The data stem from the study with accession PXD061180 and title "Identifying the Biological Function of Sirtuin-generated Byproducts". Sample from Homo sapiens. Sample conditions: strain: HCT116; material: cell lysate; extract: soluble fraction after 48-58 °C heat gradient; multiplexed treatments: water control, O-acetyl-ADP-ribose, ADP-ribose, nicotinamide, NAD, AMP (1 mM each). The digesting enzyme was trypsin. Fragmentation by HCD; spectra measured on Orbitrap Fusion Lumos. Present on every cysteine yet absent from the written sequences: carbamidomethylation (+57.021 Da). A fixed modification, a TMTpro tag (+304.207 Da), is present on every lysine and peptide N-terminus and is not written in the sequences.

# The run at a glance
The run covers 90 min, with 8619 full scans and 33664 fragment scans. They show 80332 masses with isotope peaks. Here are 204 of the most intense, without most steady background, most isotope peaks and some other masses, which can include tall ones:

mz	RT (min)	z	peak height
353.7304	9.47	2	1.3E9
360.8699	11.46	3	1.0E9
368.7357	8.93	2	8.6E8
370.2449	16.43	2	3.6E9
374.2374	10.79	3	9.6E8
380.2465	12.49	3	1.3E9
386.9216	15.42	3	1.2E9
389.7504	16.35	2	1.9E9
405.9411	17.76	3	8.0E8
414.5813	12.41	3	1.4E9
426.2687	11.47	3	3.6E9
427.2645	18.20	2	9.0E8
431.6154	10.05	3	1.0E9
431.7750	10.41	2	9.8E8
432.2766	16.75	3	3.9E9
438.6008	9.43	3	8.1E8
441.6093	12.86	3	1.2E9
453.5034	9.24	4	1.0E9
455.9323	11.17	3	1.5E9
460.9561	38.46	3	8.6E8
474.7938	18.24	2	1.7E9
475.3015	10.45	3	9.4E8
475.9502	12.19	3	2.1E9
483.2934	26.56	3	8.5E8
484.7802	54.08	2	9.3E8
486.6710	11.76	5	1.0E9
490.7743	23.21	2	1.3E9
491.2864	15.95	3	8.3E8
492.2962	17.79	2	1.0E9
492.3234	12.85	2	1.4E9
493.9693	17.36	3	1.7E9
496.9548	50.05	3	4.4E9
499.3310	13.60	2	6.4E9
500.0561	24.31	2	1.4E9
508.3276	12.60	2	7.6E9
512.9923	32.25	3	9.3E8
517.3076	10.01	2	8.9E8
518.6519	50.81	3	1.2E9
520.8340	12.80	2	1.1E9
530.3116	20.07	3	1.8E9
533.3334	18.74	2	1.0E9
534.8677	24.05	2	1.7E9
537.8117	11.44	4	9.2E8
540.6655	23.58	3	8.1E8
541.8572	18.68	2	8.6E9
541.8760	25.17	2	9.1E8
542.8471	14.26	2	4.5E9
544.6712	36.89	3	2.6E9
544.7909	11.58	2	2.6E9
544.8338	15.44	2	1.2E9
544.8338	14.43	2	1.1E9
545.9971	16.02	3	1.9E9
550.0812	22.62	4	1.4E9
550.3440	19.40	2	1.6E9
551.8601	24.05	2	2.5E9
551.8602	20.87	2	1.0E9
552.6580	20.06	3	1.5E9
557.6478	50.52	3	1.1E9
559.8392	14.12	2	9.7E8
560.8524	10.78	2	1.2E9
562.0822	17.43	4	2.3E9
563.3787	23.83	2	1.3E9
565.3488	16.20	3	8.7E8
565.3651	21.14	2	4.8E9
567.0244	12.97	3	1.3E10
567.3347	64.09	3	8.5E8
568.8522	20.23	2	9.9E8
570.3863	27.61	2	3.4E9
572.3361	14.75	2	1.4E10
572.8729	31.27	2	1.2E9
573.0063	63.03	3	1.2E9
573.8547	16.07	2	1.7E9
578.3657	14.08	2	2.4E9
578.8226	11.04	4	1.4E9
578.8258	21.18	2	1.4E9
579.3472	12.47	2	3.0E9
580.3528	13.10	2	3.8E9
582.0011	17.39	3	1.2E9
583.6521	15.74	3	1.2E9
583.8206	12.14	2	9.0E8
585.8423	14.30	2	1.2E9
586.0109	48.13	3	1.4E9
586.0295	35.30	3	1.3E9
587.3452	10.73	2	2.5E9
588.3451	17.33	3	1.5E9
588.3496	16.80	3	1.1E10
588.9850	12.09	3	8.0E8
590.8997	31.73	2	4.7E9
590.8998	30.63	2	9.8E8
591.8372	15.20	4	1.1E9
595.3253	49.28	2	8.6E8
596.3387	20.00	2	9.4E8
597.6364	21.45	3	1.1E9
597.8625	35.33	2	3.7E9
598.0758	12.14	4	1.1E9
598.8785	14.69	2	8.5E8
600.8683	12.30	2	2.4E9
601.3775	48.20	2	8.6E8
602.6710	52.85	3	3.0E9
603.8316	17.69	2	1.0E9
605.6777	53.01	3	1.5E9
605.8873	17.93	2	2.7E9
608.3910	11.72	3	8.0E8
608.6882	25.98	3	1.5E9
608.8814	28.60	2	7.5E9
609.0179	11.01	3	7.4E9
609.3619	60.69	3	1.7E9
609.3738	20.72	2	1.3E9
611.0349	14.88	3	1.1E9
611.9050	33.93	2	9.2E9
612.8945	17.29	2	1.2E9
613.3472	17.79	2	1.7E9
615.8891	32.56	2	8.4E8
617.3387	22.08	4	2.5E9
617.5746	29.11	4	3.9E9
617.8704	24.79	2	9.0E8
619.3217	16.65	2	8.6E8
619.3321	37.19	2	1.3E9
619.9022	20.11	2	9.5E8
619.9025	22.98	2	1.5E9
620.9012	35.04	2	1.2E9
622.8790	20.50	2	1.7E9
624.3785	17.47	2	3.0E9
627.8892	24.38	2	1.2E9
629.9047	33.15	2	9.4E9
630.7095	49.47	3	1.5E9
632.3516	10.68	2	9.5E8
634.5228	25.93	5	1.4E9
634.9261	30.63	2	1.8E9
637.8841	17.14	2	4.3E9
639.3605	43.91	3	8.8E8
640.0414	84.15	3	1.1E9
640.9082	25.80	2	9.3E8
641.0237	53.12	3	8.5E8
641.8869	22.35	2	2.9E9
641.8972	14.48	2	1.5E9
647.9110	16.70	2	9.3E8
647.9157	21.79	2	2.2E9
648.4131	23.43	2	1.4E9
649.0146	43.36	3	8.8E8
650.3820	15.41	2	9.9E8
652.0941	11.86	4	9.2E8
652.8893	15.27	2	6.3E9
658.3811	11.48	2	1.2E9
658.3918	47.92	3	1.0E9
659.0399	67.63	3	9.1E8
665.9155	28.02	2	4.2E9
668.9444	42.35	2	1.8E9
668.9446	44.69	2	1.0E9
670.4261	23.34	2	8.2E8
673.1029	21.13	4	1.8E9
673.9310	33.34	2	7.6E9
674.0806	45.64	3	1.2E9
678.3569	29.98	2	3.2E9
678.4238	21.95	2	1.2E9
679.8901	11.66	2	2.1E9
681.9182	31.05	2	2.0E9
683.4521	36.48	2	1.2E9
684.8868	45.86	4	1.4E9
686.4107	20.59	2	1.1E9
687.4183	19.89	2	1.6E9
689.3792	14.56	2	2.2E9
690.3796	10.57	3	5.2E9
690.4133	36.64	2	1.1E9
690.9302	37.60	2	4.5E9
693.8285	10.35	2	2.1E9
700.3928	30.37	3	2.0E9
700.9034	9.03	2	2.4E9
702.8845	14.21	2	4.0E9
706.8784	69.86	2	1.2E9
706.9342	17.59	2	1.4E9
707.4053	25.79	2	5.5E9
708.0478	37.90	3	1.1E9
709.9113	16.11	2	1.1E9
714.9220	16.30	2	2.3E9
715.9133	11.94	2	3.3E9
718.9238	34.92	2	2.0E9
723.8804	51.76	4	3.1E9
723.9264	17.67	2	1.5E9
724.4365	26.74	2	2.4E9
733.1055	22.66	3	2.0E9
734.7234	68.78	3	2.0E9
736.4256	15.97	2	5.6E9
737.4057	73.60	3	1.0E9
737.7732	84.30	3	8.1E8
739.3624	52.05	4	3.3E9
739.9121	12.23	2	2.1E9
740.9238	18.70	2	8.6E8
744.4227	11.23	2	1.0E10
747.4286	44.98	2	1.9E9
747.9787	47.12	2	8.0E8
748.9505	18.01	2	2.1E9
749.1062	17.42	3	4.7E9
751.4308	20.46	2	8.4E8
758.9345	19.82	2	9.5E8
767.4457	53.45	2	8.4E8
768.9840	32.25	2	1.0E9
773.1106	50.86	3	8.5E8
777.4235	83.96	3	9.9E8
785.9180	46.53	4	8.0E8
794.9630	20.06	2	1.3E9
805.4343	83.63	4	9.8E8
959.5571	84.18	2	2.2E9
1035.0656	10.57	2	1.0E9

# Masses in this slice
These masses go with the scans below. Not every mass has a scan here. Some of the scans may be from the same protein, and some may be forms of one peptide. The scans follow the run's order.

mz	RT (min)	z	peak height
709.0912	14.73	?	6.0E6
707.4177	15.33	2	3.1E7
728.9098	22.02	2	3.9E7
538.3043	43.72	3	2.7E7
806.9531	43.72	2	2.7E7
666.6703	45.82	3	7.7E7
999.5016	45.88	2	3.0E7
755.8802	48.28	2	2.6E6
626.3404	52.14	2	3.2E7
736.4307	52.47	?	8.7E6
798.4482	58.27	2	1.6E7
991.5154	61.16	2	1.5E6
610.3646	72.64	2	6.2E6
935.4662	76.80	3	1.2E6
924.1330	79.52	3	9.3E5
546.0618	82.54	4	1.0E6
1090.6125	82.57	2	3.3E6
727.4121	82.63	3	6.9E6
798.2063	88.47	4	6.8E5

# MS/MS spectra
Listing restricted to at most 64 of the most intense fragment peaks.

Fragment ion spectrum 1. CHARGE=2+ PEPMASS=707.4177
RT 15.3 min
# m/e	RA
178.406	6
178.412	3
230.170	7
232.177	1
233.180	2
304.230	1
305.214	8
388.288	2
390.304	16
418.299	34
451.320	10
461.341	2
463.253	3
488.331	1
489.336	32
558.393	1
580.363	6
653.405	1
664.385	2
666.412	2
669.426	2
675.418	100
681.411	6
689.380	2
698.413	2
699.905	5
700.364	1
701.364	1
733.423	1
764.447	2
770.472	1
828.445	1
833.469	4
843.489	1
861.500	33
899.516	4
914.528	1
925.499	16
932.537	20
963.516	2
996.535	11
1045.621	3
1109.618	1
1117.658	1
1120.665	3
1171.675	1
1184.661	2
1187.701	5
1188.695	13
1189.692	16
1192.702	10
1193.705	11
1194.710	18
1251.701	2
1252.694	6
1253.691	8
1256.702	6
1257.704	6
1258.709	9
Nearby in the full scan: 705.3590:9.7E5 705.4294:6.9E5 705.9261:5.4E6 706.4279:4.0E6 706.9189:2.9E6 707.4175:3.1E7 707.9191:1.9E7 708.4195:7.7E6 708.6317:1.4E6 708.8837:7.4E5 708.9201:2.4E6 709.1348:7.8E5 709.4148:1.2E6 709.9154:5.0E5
Fragment ions:
  675.42 parent-CH4SO++
  418.30 b1+
  861.50 y5-CH4SO+
  489.34 b2+
  932.54 y6-CH4SO+
  390.30 a1+
  925.50 y5+
  996.54 y6+
  451.32 y1+
  305.21 tag ion
  681.41 y3+
  580.36 y2+
  899.52 b6-CH4SO+
  463.25 y5++
  764.45 y4-CH4SO+
  664.39 y3-NH3+
  669.43 b4-CH4SO+
  963.52 b6+
  698.41 parent-H2O++
  461.34 a2+
  733.42 b4+
  558.39 a3+
  828.45 y4+
  770.47 b5-CH4SO+
Matches:
- IAPM[Oxidation]TEK - high
Source protein: Procollagen-lysine,2-oxoglutarate 5-dioxygenase 1 (PLOD1, Q02809)

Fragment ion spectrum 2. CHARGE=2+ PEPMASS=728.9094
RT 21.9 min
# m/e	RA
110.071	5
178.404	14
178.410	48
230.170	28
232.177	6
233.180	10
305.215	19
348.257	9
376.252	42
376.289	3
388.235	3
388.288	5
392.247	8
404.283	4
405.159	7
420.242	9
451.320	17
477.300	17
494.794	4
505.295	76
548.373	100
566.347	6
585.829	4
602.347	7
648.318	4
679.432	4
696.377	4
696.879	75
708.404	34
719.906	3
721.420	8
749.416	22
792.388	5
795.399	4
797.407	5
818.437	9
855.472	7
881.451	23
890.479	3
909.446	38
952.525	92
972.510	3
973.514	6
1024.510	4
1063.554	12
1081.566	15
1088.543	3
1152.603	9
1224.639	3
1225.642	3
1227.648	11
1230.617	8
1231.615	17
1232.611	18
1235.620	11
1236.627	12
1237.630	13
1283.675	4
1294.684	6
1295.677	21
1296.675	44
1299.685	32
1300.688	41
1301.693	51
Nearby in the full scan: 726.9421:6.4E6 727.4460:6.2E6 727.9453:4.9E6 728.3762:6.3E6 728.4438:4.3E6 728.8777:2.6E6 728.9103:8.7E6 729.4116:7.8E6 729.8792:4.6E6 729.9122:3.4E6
Fragment ions:
  548.37 y2+
  952.53 y5+
  505.30 b2+
  376.25 b1+
  909.45 b5+
  708.40 y3+
  881.45 a5+
  749.42 b4+
  305.22 tag ion
  477.30 a2+
  451.32 y1+
  1081.57 y6+
  1063.55 y6-H2O+
  348.26 a1+
  721.42 a4+
  855.47 y4+
  602.35 b3+
  405.16 int PFC
  719.91 parent-H2O++
Matches:
- AEPFCPK - high
Source protein: S-methyl-5'-thioadenosine phosphorylase (MTAP, Q13126)

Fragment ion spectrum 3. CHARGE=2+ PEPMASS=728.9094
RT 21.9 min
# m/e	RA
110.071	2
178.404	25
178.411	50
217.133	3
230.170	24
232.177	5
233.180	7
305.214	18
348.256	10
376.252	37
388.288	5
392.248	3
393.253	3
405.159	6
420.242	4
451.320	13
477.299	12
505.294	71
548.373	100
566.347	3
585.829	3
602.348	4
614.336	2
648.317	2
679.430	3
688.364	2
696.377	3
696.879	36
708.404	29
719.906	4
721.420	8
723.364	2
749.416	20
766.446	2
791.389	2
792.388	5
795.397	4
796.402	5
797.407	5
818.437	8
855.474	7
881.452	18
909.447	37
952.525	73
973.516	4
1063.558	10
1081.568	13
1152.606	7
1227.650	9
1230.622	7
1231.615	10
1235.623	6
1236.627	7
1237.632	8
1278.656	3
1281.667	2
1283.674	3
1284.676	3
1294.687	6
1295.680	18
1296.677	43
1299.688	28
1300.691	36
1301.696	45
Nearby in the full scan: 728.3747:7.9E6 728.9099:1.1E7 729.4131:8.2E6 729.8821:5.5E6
Same precursor as scan 2 and at about the same time. The peaks in common include scan 2's b4+, b5+, y1+, y2+, y3+, y4+, y5+ and y6+.
Fragment ions:
  548.37 y2+
  952.53 y5+
  505.29 b2+
  376.25 b1+
  909.45 b5+
  708.40 y3+
  749.42 b4+
  305.21 tag ion
  881.45 a5+
  451.32 y1+
  1081.57 y6+
  477.30 a2+
  1063.56 y6-H2O+
  348.26 a1+
  721.42 a4+
  855.47 y4+
  405.16 int PFC
  719.91 parent-H2O++
  602.35 b3+
Matches:
- AEPFCPK - high
Source protein: S-methyl-5'-thioadenosine phosphorylase (MTAP, Q13126)

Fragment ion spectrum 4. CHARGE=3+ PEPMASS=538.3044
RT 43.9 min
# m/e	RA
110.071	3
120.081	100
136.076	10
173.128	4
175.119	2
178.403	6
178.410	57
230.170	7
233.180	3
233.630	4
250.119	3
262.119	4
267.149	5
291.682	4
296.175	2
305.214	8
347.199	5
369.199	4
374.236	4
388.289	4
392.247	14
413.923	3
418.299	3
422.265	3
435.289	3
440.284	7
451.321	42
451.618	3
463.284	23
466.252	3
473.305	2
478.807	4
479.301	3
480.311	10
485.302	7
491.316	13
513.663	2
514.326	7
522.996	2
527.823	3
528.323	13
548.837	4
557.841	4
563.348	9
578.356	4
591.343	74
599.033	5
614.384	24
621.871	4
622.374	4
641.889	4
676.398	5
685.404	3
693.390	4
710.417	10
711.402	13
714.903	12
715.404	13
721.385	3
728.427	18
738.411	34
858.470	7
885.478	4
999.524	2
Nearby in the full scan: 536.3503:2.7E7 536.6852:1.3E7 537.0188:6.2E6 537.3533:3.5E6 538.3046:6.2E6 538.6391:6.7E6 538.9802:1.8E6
Fragment ions:
  120.08 immonium F
  591.34 b3+
  451.32 y1+
  738.41 b4+
  614.38 y2+
  463.28 b2+
  728.43 y3+
  392.25 b1+
  711.40 y3-NH3+
  710.42 y3-H2O+
  136.08 immonium Y
  563.35 a3+
  305.21 tag ion
  858.47 y4-NH3+
  262.12 int FN
  885.48 b5+
  435.29 a2+
  721.39 b4-NH3+
  999.52 b6+
Matches:
- SAQFFNYK - high
Source protein: Procollagen-lysine,2-oxoglutarate 5-dioxygenase 1 (PLOD1, Q02809)

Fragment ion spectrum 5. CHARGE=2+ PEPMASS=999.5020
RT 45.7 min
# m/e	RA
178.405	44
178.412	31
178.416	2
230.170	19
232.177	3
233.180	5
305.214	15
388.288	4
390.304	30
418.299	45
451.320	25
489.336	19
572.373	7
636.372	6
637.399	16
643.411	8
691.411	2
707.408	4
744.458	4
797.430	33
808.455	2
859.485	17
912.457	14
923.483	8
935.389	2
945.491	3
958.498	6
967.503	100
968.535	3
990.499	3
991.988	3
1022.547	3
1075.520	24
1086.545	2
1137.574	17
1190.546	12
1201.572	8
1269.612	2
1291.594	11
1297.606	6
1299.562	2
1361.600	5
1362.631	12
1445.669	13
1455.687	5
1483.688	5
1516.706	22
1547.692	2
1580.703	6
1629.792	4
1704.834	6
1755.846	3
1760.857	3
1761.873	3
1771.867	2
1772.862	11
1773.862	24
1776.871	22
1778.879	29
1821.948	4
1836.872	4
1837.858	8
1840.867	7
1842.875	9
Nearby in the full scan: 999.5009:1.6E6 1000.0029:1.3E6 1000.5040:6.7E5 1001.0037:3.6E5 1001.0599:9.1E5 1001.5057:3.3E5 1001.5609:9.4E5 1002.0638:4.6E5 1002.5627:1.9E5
Fragment ions:
  967.50 parent-CH4SO++
  418.30 b1+
  797.43 y3+
  390.30 a1+
  451.32 y1+
  1075.52 y5+
  1516.71 y10-CH4SO+
  489.34 b2+
  859.49 b6-CH4SO+
  1137.57 b8-CH4SO+
  637.40 y2+
  305.21 tag ion
  912.46 y4+
  1445.67 y9-CH4SO+
  1190.55 y6+
  1362.63 y8+
  1291.59 y7+
  1201.57 b8+
  643.41 b4-CH4SO+
  923.48 b6+
  572.37 b3-CH4SO+
  1297.61 b9-CH4SO+
  636.37 b3+
  1580.70 y10+
  1361.60 b9+
  1483.69 b10-CH4SO+
  707.41 b4+
  744.46 b5-CH4SO+
  990.50 parent-H2O++
  1022.55 b7-CH4SO+
  808.46 b5+
  1086.55 b7+
  1547.69 b10+
Matches:
- IAM[Oxidation]ATDYDCWK - high
Source protein: S-methyl-5'-thioadenosine phosphorylase (MTAP, Q13126)

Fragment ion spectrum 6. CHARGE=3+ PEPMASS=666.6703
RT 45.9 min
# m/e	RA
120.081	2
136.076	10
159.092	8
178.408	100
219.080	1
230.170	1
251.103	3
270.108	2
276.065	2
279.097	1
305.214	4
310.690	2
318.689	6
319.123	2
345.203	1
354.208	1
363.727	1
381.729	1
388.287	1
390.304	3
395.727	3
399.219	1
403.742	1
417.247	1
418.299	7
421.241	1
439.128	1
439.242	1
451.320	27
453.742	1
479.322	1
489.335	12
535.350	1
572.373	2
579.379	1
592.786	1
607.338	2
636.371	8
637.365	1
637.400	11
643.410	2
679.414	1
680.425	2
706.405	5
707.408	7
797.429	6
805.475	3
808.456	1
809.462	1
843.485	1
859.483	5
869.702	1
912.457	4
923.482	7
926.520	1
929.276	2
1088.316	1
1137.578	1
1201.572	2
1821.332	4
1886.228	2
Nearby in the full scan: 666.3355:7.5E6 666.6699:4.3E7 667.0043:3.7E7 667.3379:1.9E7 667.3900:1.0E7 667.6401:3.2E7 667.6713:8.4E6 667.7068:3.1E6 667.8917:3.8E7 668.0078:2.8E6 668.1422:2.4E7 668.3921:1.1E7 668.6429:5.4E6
The same neutral mass as scan 5, in a different charge state and at about the same time. Recurring here: scan 5's b4+, b5+, b6+, b8+, y1+, y2+, y3+ and y4+.
Fragment ions:
  451.32 y1+
  489.34 b2+
  637.40 y2+
  136.08 immonium Y
  159.09 immonium W
  636.37 b3+
  923.48 b6+
  707.41 b4+
  418.30 b1+
  797.43 y3+
  859.48 b6-CH4SO+
  305.21 tag ion
  912.46 y4+
  390.30 a1+
  1201.57 b8+
  572.37 b3-CH4SO+
  643.41 b4-CH4SO+
  310.69 y2-NH3++
  1137.58 b8-CH4SO+
  399.22 y3++
  809.46 b5+ M+1
  808.46 b5+
  439.13 int YDC
  679.41 a4+
Matches:
- IAM[Oxidation]ATDYDCWK - high
Source protein: S-methyl-5'-thioadenosine phosphorylase (MTAP, Q13126)

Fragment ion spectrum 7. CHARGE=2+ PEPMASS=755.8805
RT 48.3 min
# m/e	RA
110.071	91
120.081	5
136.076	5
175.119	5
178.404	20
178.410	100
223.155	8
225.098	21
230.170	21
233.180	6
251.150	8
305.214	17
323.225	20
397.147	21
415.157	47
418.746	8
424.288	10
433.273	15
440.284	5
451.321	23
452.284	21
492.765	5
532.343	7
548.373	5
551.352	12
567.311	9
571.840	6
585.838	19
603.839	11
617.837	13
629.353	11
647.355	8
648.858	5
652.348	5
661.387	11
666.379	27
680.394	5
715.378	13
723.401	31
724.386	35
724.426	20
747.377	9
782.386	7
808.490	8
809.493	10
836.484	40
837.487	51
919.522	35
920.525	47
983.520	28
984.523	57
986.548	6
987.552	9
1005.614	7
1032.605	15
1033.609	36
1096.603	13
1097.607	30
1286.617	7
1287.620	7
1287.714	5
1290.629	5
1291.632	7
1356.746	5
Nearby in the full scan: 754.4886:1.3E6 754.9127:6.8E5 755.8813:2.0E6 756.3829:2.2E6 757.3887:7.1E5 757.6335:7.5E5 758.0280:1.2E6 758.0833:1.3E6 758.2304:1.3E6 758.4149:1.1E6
Fragment ions:
  110.07 immonium H
  415.16 y4+
  836.48 b5+
  919.52 b6-CH4SO+
  723.40 b4+
  983.52 b6+
  666.38 b3+
  397.15 y4-H2O+
  452.28 b1+
  305.21 tag ion
  1032.61 b7-CH4SO+
  1096.60 b7+
  551.35 b2+
  424.29 a1+
  808.49 a5+
  120.08 immonium F
Matches:
- FVDGLM[Oxidation]IHSGD - high
Source protein: Small ribosomal subunit protein uS3 (RPS3, P23396)

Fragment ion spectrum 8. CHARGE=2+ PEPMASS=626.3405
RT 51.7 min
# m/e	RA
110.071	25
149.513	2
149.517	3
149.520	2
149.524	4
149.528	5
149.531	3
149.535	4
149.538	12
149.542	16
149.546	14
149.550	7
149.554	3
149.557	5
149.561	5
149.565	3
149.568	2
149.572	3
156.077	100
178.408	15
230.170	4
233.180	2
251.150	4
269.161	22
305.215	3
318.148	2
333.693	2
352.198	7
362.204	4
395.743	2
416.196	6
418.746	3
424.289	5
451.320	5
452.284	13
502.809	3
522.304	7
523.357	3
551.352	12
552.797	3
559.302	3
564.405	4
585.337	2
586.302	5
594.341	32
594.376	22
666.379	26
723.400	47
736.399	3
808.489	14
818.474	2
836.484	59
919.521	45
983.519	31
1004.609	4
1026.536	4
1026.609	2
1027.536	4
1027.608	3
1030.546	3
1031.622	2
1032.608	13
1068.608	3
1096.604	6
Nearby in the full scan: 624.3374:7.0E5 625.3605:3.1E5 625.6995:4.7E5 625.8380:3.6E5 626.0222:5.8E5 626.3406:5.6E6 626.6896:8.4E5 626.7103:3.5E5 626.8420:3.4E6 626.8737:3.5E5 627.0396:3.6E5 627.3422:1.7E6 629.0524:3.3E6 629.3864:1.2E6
Relative to scan 7, this peptide measures about 259.08 Da lighter. Shared peaks include scan 7's b1+, b2+, b3+, b4+, b5+, b6+ and b7+. Moved by the same mass: scan 7's y4+ to 156.08 (y1+ here).
Fragment ions:
  156.08 y1+
  836.48 b5+
  723.40 b4+
  919.52 b6-CH4SO+
  594.34 parent-CH4SO++
  983.52 b6+
  666.38 b3+
  110.07 immonium H
  269.16 y2+
  808.49 a5+
  1032.61 b7-CH4SO+
  452.28 b1+
  551.35 b2+
  352.20 y3-CH4SO+
  522.30 y5-CH4SO+
  1096.60 b7+
  416.20 y3+
  586.30 y5+
  424.29 a1+
  251.15 y2-H2O+
  305.22 tag ion
  1068.61 a7+
  736.40 y7-CH4SO+
  523.36 a2+
  818.47 b5-H2O+
  318.15 int GLM[Oxidation]
Matches:
- FVDGLM[Oxidation]IH - high
Source protein: Small ribosomal subunit protein uS3 (RPS3, P23396)

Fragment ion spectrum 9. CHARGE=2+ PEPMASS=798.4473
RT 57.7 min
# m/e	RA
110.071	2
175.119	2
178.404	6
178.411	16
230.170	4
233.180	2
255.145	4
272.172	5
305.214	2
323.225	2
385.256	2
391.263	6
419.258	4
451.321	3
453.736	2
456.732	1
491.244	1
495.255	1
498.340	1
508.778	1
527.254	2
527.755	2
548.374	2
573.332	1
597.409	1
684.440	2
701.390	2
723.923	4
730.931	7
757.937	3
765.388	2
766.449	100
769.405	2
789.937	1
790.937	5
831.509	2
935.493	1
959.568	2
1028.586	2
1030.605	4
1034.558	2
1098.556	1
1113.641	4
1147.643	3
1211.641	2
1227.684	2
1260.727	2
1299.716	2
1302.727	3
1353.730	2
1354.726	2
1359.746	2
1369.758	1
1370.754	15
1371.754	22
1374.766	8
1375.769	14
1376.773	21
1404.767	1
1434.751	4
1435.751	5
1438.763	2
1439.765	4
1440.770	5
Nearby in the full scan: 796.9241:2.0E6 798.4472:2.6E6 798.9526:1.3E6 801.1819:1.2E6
Fragment ions:
  766.45 parent-CH4SO++
  391.26 a1+
  272.17 y2+
  1030.61 y9+
  255.15 y2-NH3+
  419.26 b1+
  1113.64 y10-CH4SO+
  1147.64 b8-CH4SO+
  305.21 tag ion
  1260.73 b9-CH4SO+
  175.12 y1+
  1211.64 b8+
  1034.56 b7-CH4SO+
  959.57 y8+
  831.51 y7+
  765.39 b4+
  684.44 y6+
  385.26 y3+
  701.39 b4-CH4SO+
  789.94 parent-NH3++
  498.34 y4+
  1098.56 b7+
  573.33 b3-CH4SO+
  935.49 b6-CH4SO+
  597.41 y5+
Matches:
- NM[Oxidation]AQFSVLLPR - fairly high
Source protein: S-methyl-5'-thioadenosine phosphorylase (MTAP, Q13126)

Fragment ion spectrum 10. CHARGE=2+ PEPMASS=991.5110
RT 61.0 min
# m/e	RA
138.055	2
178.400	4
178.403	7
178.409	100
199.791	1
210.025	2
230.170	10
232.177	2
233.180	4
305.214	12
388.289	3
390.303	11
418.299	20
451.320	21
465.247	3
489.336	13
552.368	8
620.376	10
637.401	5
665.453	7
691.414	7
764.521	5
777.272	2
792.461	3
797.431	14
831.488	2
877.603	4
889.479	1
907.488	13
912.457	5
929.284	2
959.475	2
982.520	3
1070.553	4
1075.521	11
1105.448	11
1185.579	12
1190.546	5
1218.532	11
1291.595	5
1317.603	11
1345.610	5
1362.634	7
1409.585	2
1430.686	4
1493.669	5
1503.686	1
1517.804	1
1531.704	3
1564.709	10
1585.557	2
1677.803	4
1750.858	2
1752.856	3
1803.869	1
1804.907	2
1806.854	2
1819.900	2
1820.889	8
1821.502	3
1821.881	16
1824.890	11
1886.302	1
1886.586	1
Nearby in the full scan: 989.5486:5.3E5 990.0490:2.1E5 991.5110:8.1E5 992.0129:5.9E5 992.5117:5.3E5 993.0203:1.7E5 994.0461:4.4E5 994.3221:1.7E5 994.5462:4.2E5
Against scan 6, the neutral mass is about 15.98 Da lighter. Shared peaks include scan 6's b1+, b2+, y1+, y2+, y3+ and y4+. Moved by the same mass: that scan's b3+ to 620.38, b4+ to 691.41, b5+ to 792.46, b6+ to 907.49, b8+ to 1185.58.
Fragment ions:
  451.32 y1+
  418.30 b1+
  797.43 y3+
  489.34 b2+
  907.49 b6+
  305.21 tag ion
  1185.58 b8+
  390.30 a1+
  1075.52 y5+
  620.38 b3+
  1564.71 y10+
  1362.63 y8+
  691.41 b4+
  912.46 y4+
  1190.55 y6+
  1291.60 y7+
  637.40 y2+
  1345.61 b9+
  1493.67 y9+
  1070.55 b7+
  792.46 b5+
  889.48 b6-H2O+
Matches:
- IAMATDYDCWK - fairly high
Source protein: S-methyl-5'-thioadenosine phosphorylase (MTAP, Q13126)

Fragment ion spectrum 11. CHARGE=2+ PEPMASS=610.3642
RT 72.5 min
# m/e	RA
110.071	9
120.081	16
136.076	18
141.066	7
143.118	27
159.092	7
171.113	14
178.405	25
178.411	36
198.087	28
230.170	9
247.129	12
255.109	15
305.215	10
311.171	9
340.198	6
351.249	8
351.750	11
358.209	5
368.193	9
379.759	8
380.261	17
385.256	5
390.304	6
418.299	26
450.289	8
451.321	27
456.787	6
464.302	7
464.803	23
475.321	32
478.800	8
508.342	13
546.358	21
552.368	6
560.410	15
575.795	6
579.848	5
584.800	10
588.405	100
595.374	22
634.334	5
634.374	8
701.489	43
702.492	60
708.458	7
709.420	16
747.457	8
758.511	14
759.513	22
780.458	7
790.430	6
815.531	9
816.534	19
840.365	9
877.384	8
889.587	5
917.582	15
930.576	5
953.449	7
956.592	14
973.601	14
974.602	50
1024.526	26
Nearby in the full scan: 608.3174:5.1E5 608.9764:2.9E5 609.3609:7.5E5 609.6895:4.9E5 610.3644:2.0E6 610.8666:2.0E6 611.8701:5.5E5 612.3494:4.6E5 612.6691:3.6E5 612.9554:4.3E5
Fragment ions:
  588.41 b3+
  701.49 b4+
  475.32 b2+
  418.30 b1+
  560.41 a3+
  973.60 b8+
  758.51 b5+
  247.13 y2+
  305.22 tag ion
  815.53 b6+
  390.30 a1+
Matches:
- IGIIGGTGLD - high
Source protein: S-methyl-5'-thioadenosine phosphorylase (MTAP, Q13126)

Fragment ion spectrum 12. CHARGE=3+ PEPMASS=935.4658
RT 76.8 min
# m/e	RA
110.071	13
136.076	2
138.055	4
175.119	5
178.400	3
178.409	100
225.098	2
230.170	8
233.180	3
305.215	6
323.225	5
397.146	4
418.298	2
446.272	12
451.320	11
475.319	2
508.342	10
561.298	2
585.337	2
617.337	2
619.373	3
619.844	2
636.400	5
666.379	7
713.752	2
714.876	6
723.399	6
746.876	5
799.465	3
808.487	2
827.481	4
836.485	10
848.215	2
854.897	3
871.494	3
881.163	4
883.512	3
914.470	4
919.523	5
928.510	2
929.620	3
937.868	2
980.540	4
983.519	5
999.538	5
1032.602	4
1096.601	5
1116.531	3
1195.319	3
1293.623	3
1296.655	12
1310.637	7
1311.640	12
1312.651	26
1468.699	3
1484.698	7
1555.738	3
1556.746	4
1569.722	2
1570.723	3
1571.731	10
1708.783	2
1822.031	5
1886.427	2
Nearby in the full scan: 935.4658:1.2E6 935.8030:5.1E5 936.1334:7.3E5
Fragment ions: no ion series assigned
Matches: no confident match

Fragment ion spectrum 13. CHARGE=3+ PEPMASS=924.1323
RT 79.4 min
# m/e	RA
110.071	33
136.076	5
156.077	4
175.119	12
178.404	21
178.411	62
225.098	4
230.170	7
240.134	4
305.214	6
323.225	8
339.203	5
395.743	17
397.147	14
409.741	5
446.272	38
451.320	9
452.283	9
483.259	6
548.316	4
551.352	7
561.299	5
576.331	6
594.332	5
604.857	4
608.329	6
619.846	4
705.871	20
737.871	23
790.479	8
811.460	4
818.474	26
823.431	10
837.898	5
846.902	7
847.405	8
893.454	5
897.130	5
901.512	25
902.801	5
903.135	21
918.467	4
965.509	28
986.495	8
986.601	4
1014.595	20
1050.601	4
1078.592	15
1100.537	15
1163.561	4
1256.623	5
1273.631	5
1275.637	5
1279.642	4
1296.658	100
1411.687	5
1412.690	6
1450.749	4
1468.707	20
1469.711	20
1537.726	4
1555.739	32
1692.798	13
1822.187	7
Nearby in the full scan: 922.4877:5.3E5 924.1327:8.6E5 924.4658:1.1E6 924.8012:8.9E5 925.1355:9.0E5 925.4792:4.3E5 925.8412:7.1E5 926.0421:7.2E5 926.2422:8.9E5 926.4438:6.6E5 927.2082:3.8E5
Fragment ions:
  1296.66 y11+
  446.27 y4+
  110.07 immonium H
  1555.74 y14+
  965.51 b6+
  818.47 b5+
  901.51 b6-CH4SO+
  737.87 b11++
  1014.60 b7-CH4SO+
  1469.71 y13+ M+1
  1468.71 y13+
  1078.59 b7+
  1100.54 y9+
  397.15 int HSGD
  1692.80 y15+
  175.12 y1+
  823.43 y7+
  452.28 b1+
  790.48 a5+
  986.50 y8+
  847.41 y15++ M+1
  551.35 b2+
  846.90 y15++
  305.21 tag ion
  608.33 b8++
  1412.69 y12+ M+1
  902.80 parent-CH4SO+++
  561.30 y5+
  837.90 y15-H2O++
  136.08 immonium Y
  1411.69 y12+
  1050.60 a7+
  1537.73 y14-H2O+
  1279.64 y11-NH3+
  225.10 int HS
Matches:
- FVD[Dehydrated]GLM[Oxidation]IHSGDPVNYYVDTAVR - fairly high
Source protein: Small ribosomal subunit protein uS3 (RPS3, P23396)

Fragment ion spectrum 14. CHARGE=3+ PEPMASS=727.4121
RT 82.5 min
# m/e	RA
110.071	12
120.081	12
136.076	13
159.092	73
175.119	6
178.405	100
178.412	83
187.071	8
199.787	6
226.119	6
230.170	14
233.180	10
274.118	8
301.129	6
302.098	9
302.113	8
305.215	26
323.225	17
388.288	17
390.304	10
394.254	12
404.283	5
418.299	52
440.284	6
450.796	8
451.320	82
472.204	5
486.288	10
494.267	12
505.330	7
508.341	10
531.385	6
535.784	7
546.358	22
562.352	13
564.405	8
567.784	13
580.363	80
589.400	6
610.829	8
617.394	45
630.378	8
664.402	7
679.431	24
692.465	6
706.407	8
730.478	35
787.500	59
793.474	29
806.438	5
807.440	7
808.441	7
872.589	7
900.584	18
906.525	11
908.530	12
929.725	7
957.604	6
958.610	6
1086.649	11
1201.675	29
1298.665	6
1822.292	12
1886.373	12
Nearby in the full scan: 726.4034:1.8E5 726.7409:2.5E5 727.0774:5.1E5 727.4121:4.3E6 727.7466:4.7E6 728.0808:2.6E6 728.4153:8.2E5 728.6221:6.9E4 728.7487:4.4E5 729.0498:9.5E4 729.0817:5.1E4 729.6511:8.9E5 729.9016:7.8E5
Fragment ions:
  451.32 y1+
  580.36 y2+
  159.09 immonium W
  787.50 b5+
  418.30 b1+
  617.39 b3+
  730.48 b4+
  793.47 y4+
  1201.68 b9+
  305.22 tag ion
  679.43 y3+
  546.36 b2+
  900.58 b6+
  562.35 y2-H2O+
  1086.65 b8+
  390.30 a1+
  302.10 int GED
  187.07 int GE
  274.12 int DW-CO
  302.11 int DW
  872.59 a6+
  958.61 b7+ M+1
  957.60 b7+
  301.13 int WN
  589.40 a3+
Matches:
- IQALGLGEDWNVEK - high
Source protein: Procollagen-lysine,2-oxoglutarate 5-dioxygenase 1 (PLOD1, Q02809)

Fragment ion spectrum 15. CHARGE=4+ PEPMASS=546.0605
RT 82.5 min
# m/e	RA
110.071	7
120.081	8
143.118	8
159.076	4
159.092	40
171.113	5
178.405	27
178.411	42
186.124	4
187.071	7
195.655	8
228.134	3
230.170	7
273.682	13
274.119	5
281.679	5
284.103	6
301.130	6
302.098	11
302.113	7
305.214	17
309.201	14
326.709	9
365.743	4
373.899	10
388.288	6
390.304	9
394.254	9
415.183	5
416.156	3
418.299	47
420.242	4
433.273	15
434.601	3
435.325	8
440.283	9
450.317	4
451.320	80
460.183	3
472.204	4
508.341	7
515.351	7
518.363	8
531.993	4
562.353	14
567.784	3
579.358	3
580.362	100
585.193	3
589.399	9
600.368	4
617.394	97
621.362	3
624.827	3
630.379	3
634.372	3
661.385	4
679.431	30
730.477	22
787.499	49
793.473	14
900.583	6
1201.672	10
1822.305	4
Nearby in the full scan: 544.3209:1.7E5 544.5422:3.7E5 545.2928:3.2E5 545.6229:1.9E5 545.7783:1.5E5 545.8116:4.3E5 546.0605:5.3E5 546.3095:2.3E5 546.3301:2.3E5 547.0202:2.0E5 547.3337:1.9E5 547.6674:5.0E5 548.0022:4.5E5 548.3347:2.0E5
Fragment ions:
  580.36 y2+
  617.39 b3+
  451.32 y1+
  787.50 b5+
  418.30 b1+
  159.09 immonium W
  679.43 y3+
  730.48 b4+
  305.21 tag ion
  793.47 y4+
  562.35 y2-H2O+
  302.10 int GED
  1201.67 b9+
  589.40 a3+
  390.30 a1+
  518.36 a2+
  143.12 int LG-CO
  302.11 int DW
  187.07 int GE
  900.58 b6+
  301.13 int WN
  281.68 y2-H2O++
  274.12 int DW-CO
  415.18 int LGED
  171.11 int LG
  600.37 b3-NH3+
  159.08 int GE-CO
  228.13 int GLG
  416.16 int DWN
Matches:
- IQALGLGEDWNVEK with an M+1 precursor - high
Source protein: Procollagen-lysine,2-oxoglutarate 5-dioxygenase 1 (PLOD1, Q02809)

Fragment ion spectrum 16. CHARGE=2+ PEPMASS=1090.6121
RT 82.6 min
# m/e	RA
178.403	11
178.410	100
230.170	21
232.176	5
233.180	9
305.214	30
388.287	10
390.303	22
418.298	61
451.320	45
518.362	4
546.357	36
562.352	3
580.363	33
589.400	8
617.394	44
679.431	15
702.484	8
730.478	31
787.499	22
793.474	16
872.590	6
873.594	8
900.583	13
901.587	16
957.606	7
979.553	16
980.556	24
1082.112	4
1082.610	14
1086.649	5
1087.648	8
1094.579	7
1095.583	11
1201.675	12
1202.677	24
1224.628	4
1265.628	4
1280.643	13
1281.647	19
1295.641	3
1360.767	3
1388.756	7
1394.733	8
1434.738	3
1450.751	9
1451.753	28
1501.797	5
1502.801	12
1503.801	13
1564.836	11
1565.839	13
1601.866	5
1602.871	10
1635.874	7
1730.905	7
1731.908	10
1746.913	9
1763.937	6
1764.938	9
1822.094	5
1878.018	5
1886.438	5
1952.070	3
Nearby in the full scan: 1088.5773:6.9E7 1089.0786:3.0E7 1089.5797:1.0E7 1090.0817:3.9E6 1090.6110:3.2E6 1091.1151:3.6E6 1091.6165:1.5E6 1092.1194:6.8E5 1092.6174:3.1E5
The same neutral mass as scan 14, at another charge and at about the same time. Shared peaks include that scan's b6+, b7+, b8+, b9+, y1+, y2+, y3+ and y4+.
Fragment ions:
  418.30 b1+
  451.32 y1+
  617.39 b3+
  546.36 b2+
  580.36 y2+
  730.48 b4+
  305.21 tag ion
  787.50 b5+
  390.30 a1+
  1281.65 y8+ M+1
  979.55 y5+
  793.47 y4+
  679.43 y3+
  900.58 b6+
  1280.64 y8+
  1201.68 b9+
  1450.75 y10+
  589.40 a3+
  702.48 a4+
  1094.58 y6+
  957.61 b7+
  872.59 a6+
  1501.80 b11+
  1086.65 b8+
  518.36 a2+
  562.35 y2-H2O+
Matches:
- IQALGLGEDWNVEK - high
Source protein: Procollagen-lysine,2-oxoglutarate 5-dioxygenase 1 (PLOD1, Q02809)

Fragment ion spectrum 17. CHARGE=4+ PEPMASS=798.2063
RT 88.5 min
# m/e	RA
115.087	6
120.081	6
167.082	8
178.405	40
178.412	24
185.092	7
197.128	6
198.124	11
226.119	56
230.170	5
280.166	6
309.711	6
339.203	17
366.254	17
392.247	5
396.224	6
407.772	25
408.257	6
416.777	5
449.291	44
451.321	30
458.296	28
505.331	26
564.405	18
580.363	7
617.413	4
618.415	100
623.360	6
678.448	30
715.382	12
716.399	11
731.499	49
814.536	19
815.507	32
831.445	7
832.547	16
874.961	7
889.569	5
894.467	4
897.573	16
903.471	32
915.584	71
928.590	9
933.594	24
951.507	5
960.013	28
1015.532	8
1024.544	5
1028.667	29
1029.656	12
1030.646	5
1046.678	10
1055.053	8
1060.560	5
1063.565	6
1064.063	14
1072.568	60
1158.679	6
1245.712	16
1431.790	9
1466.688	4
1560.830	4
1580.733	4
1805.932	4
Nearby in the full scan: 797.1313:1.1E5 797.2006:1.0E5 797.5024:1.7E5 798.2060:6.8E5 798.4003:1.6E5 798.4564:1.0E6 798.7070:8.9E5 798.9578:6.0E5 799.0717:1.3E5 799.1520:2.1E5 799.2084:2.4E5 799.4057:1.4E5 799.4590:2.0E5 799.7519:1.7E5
Fragment ions:
  618.42 b3+
  915.58 b6-H2O+
  1072.57 y16++
  226.12 int PQ
  731.50 b4+
  903.47 y13++
  815.51 y4+
  451.32 y1+
  678.45 y3+
  1028.67 b7-H2O+
  960.01 y14++
  505.33 b2+
  933.59 b6+
  814.54 b5-H2O+
  564.41 y2+
  339.20 int IPQ
  1245.71 y8+
  832.55 b5+
  1064.06 y16-NH3++
  715.38 y16+++
  198.12 int PQ-CO
  716.40 y9++
  1046.68 b7+
  1431.79 y9+
  928.59 y5+
  1015.53 y15-NH3++
  874.96 y12++
  831.45 y11++
  408.26 y4++
  396.22 int PQIG
  623.36 y8++
  1158.68 y7+
  1063.57 y16-H2O++
  392.25 b1+
  951.51 y14-NH3++
  1805.93 y13+
  894.47 y13-H2O++
  1560.83 y10+
Matches:
- SLLLTTIPQIGSTEWSETLHNLK - high
Source protein: S-methyl-5'-thioadenosine phosphorylase (MTAP, Q13126)

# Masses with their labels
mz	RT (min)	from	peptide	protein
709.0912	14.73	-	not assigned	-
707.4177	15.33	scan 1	IAPM[Oxidation]TEK	PLOD1
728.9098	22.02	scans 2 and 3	AEPFCPK	MTAP
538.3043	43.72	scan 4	SAQFFNYK	PLOD1
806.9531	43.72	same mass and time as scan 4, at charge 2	SAQFFNYK	PLOD1
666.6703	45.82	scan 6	IAM[Oxidation]ATDYDCWK	MTAP
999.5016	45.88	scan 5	IAM[Oxidation]ATDYDCWK	MTAP
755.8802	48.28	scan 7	FVDGLM[Oxidation]IHSGD	RPS3
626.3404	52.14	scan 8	FVDGLM[Oxidation]IH	RPS3
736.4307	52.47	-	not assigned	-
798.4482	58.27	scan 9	NM[Oxidation]AQFSVLLPR	MTAP
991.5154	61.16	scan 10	IAMATDYDCWK	MTAP
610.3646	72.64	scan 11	IGIIGGTGLD	MTAP
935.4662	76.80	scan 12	not assigned	-
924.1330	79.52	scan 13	FVD[Dehydrated]GLM[Oxidation]IHSGDPVNYYVDTAVR	RPS3
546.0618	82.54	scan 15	IQALGLGEDWNVEK with an M+1 precursor	PLOD1
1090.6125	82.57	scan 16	IQALGLGEDWNVEK	PLOD1
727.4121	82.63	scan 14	IQALGLGEDWNVEK	PLOD1
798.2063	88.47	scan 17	SLLLTTIPQIGSTEWSETLHNLK	MTAP

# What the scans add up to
- Scans 1, 4, 14, 15 and 16: 3 peptides of Procollagen-lysine,2-oxoglutarate 5-dioxygenase 1 (PLOD1, Q02809). These scans cover residues 47-68 and 620-626 of its 727 residues.
- Scans 2, 3, 5, 6, 9, 10, 11 and 17: 5 peptides of S-methyl-5'-thioadenosine phosphorylase (MTAP, Q13126). These scans cover residues 12-21, 141-147, 215-225 and 249-282 of its 283 residues.
- Scans 7, 8 and 13: 3 peptides of Small ribosomal subunit protein uS3 (RPS3, P23396). These scans cover residues 152-173 of its 243 residues.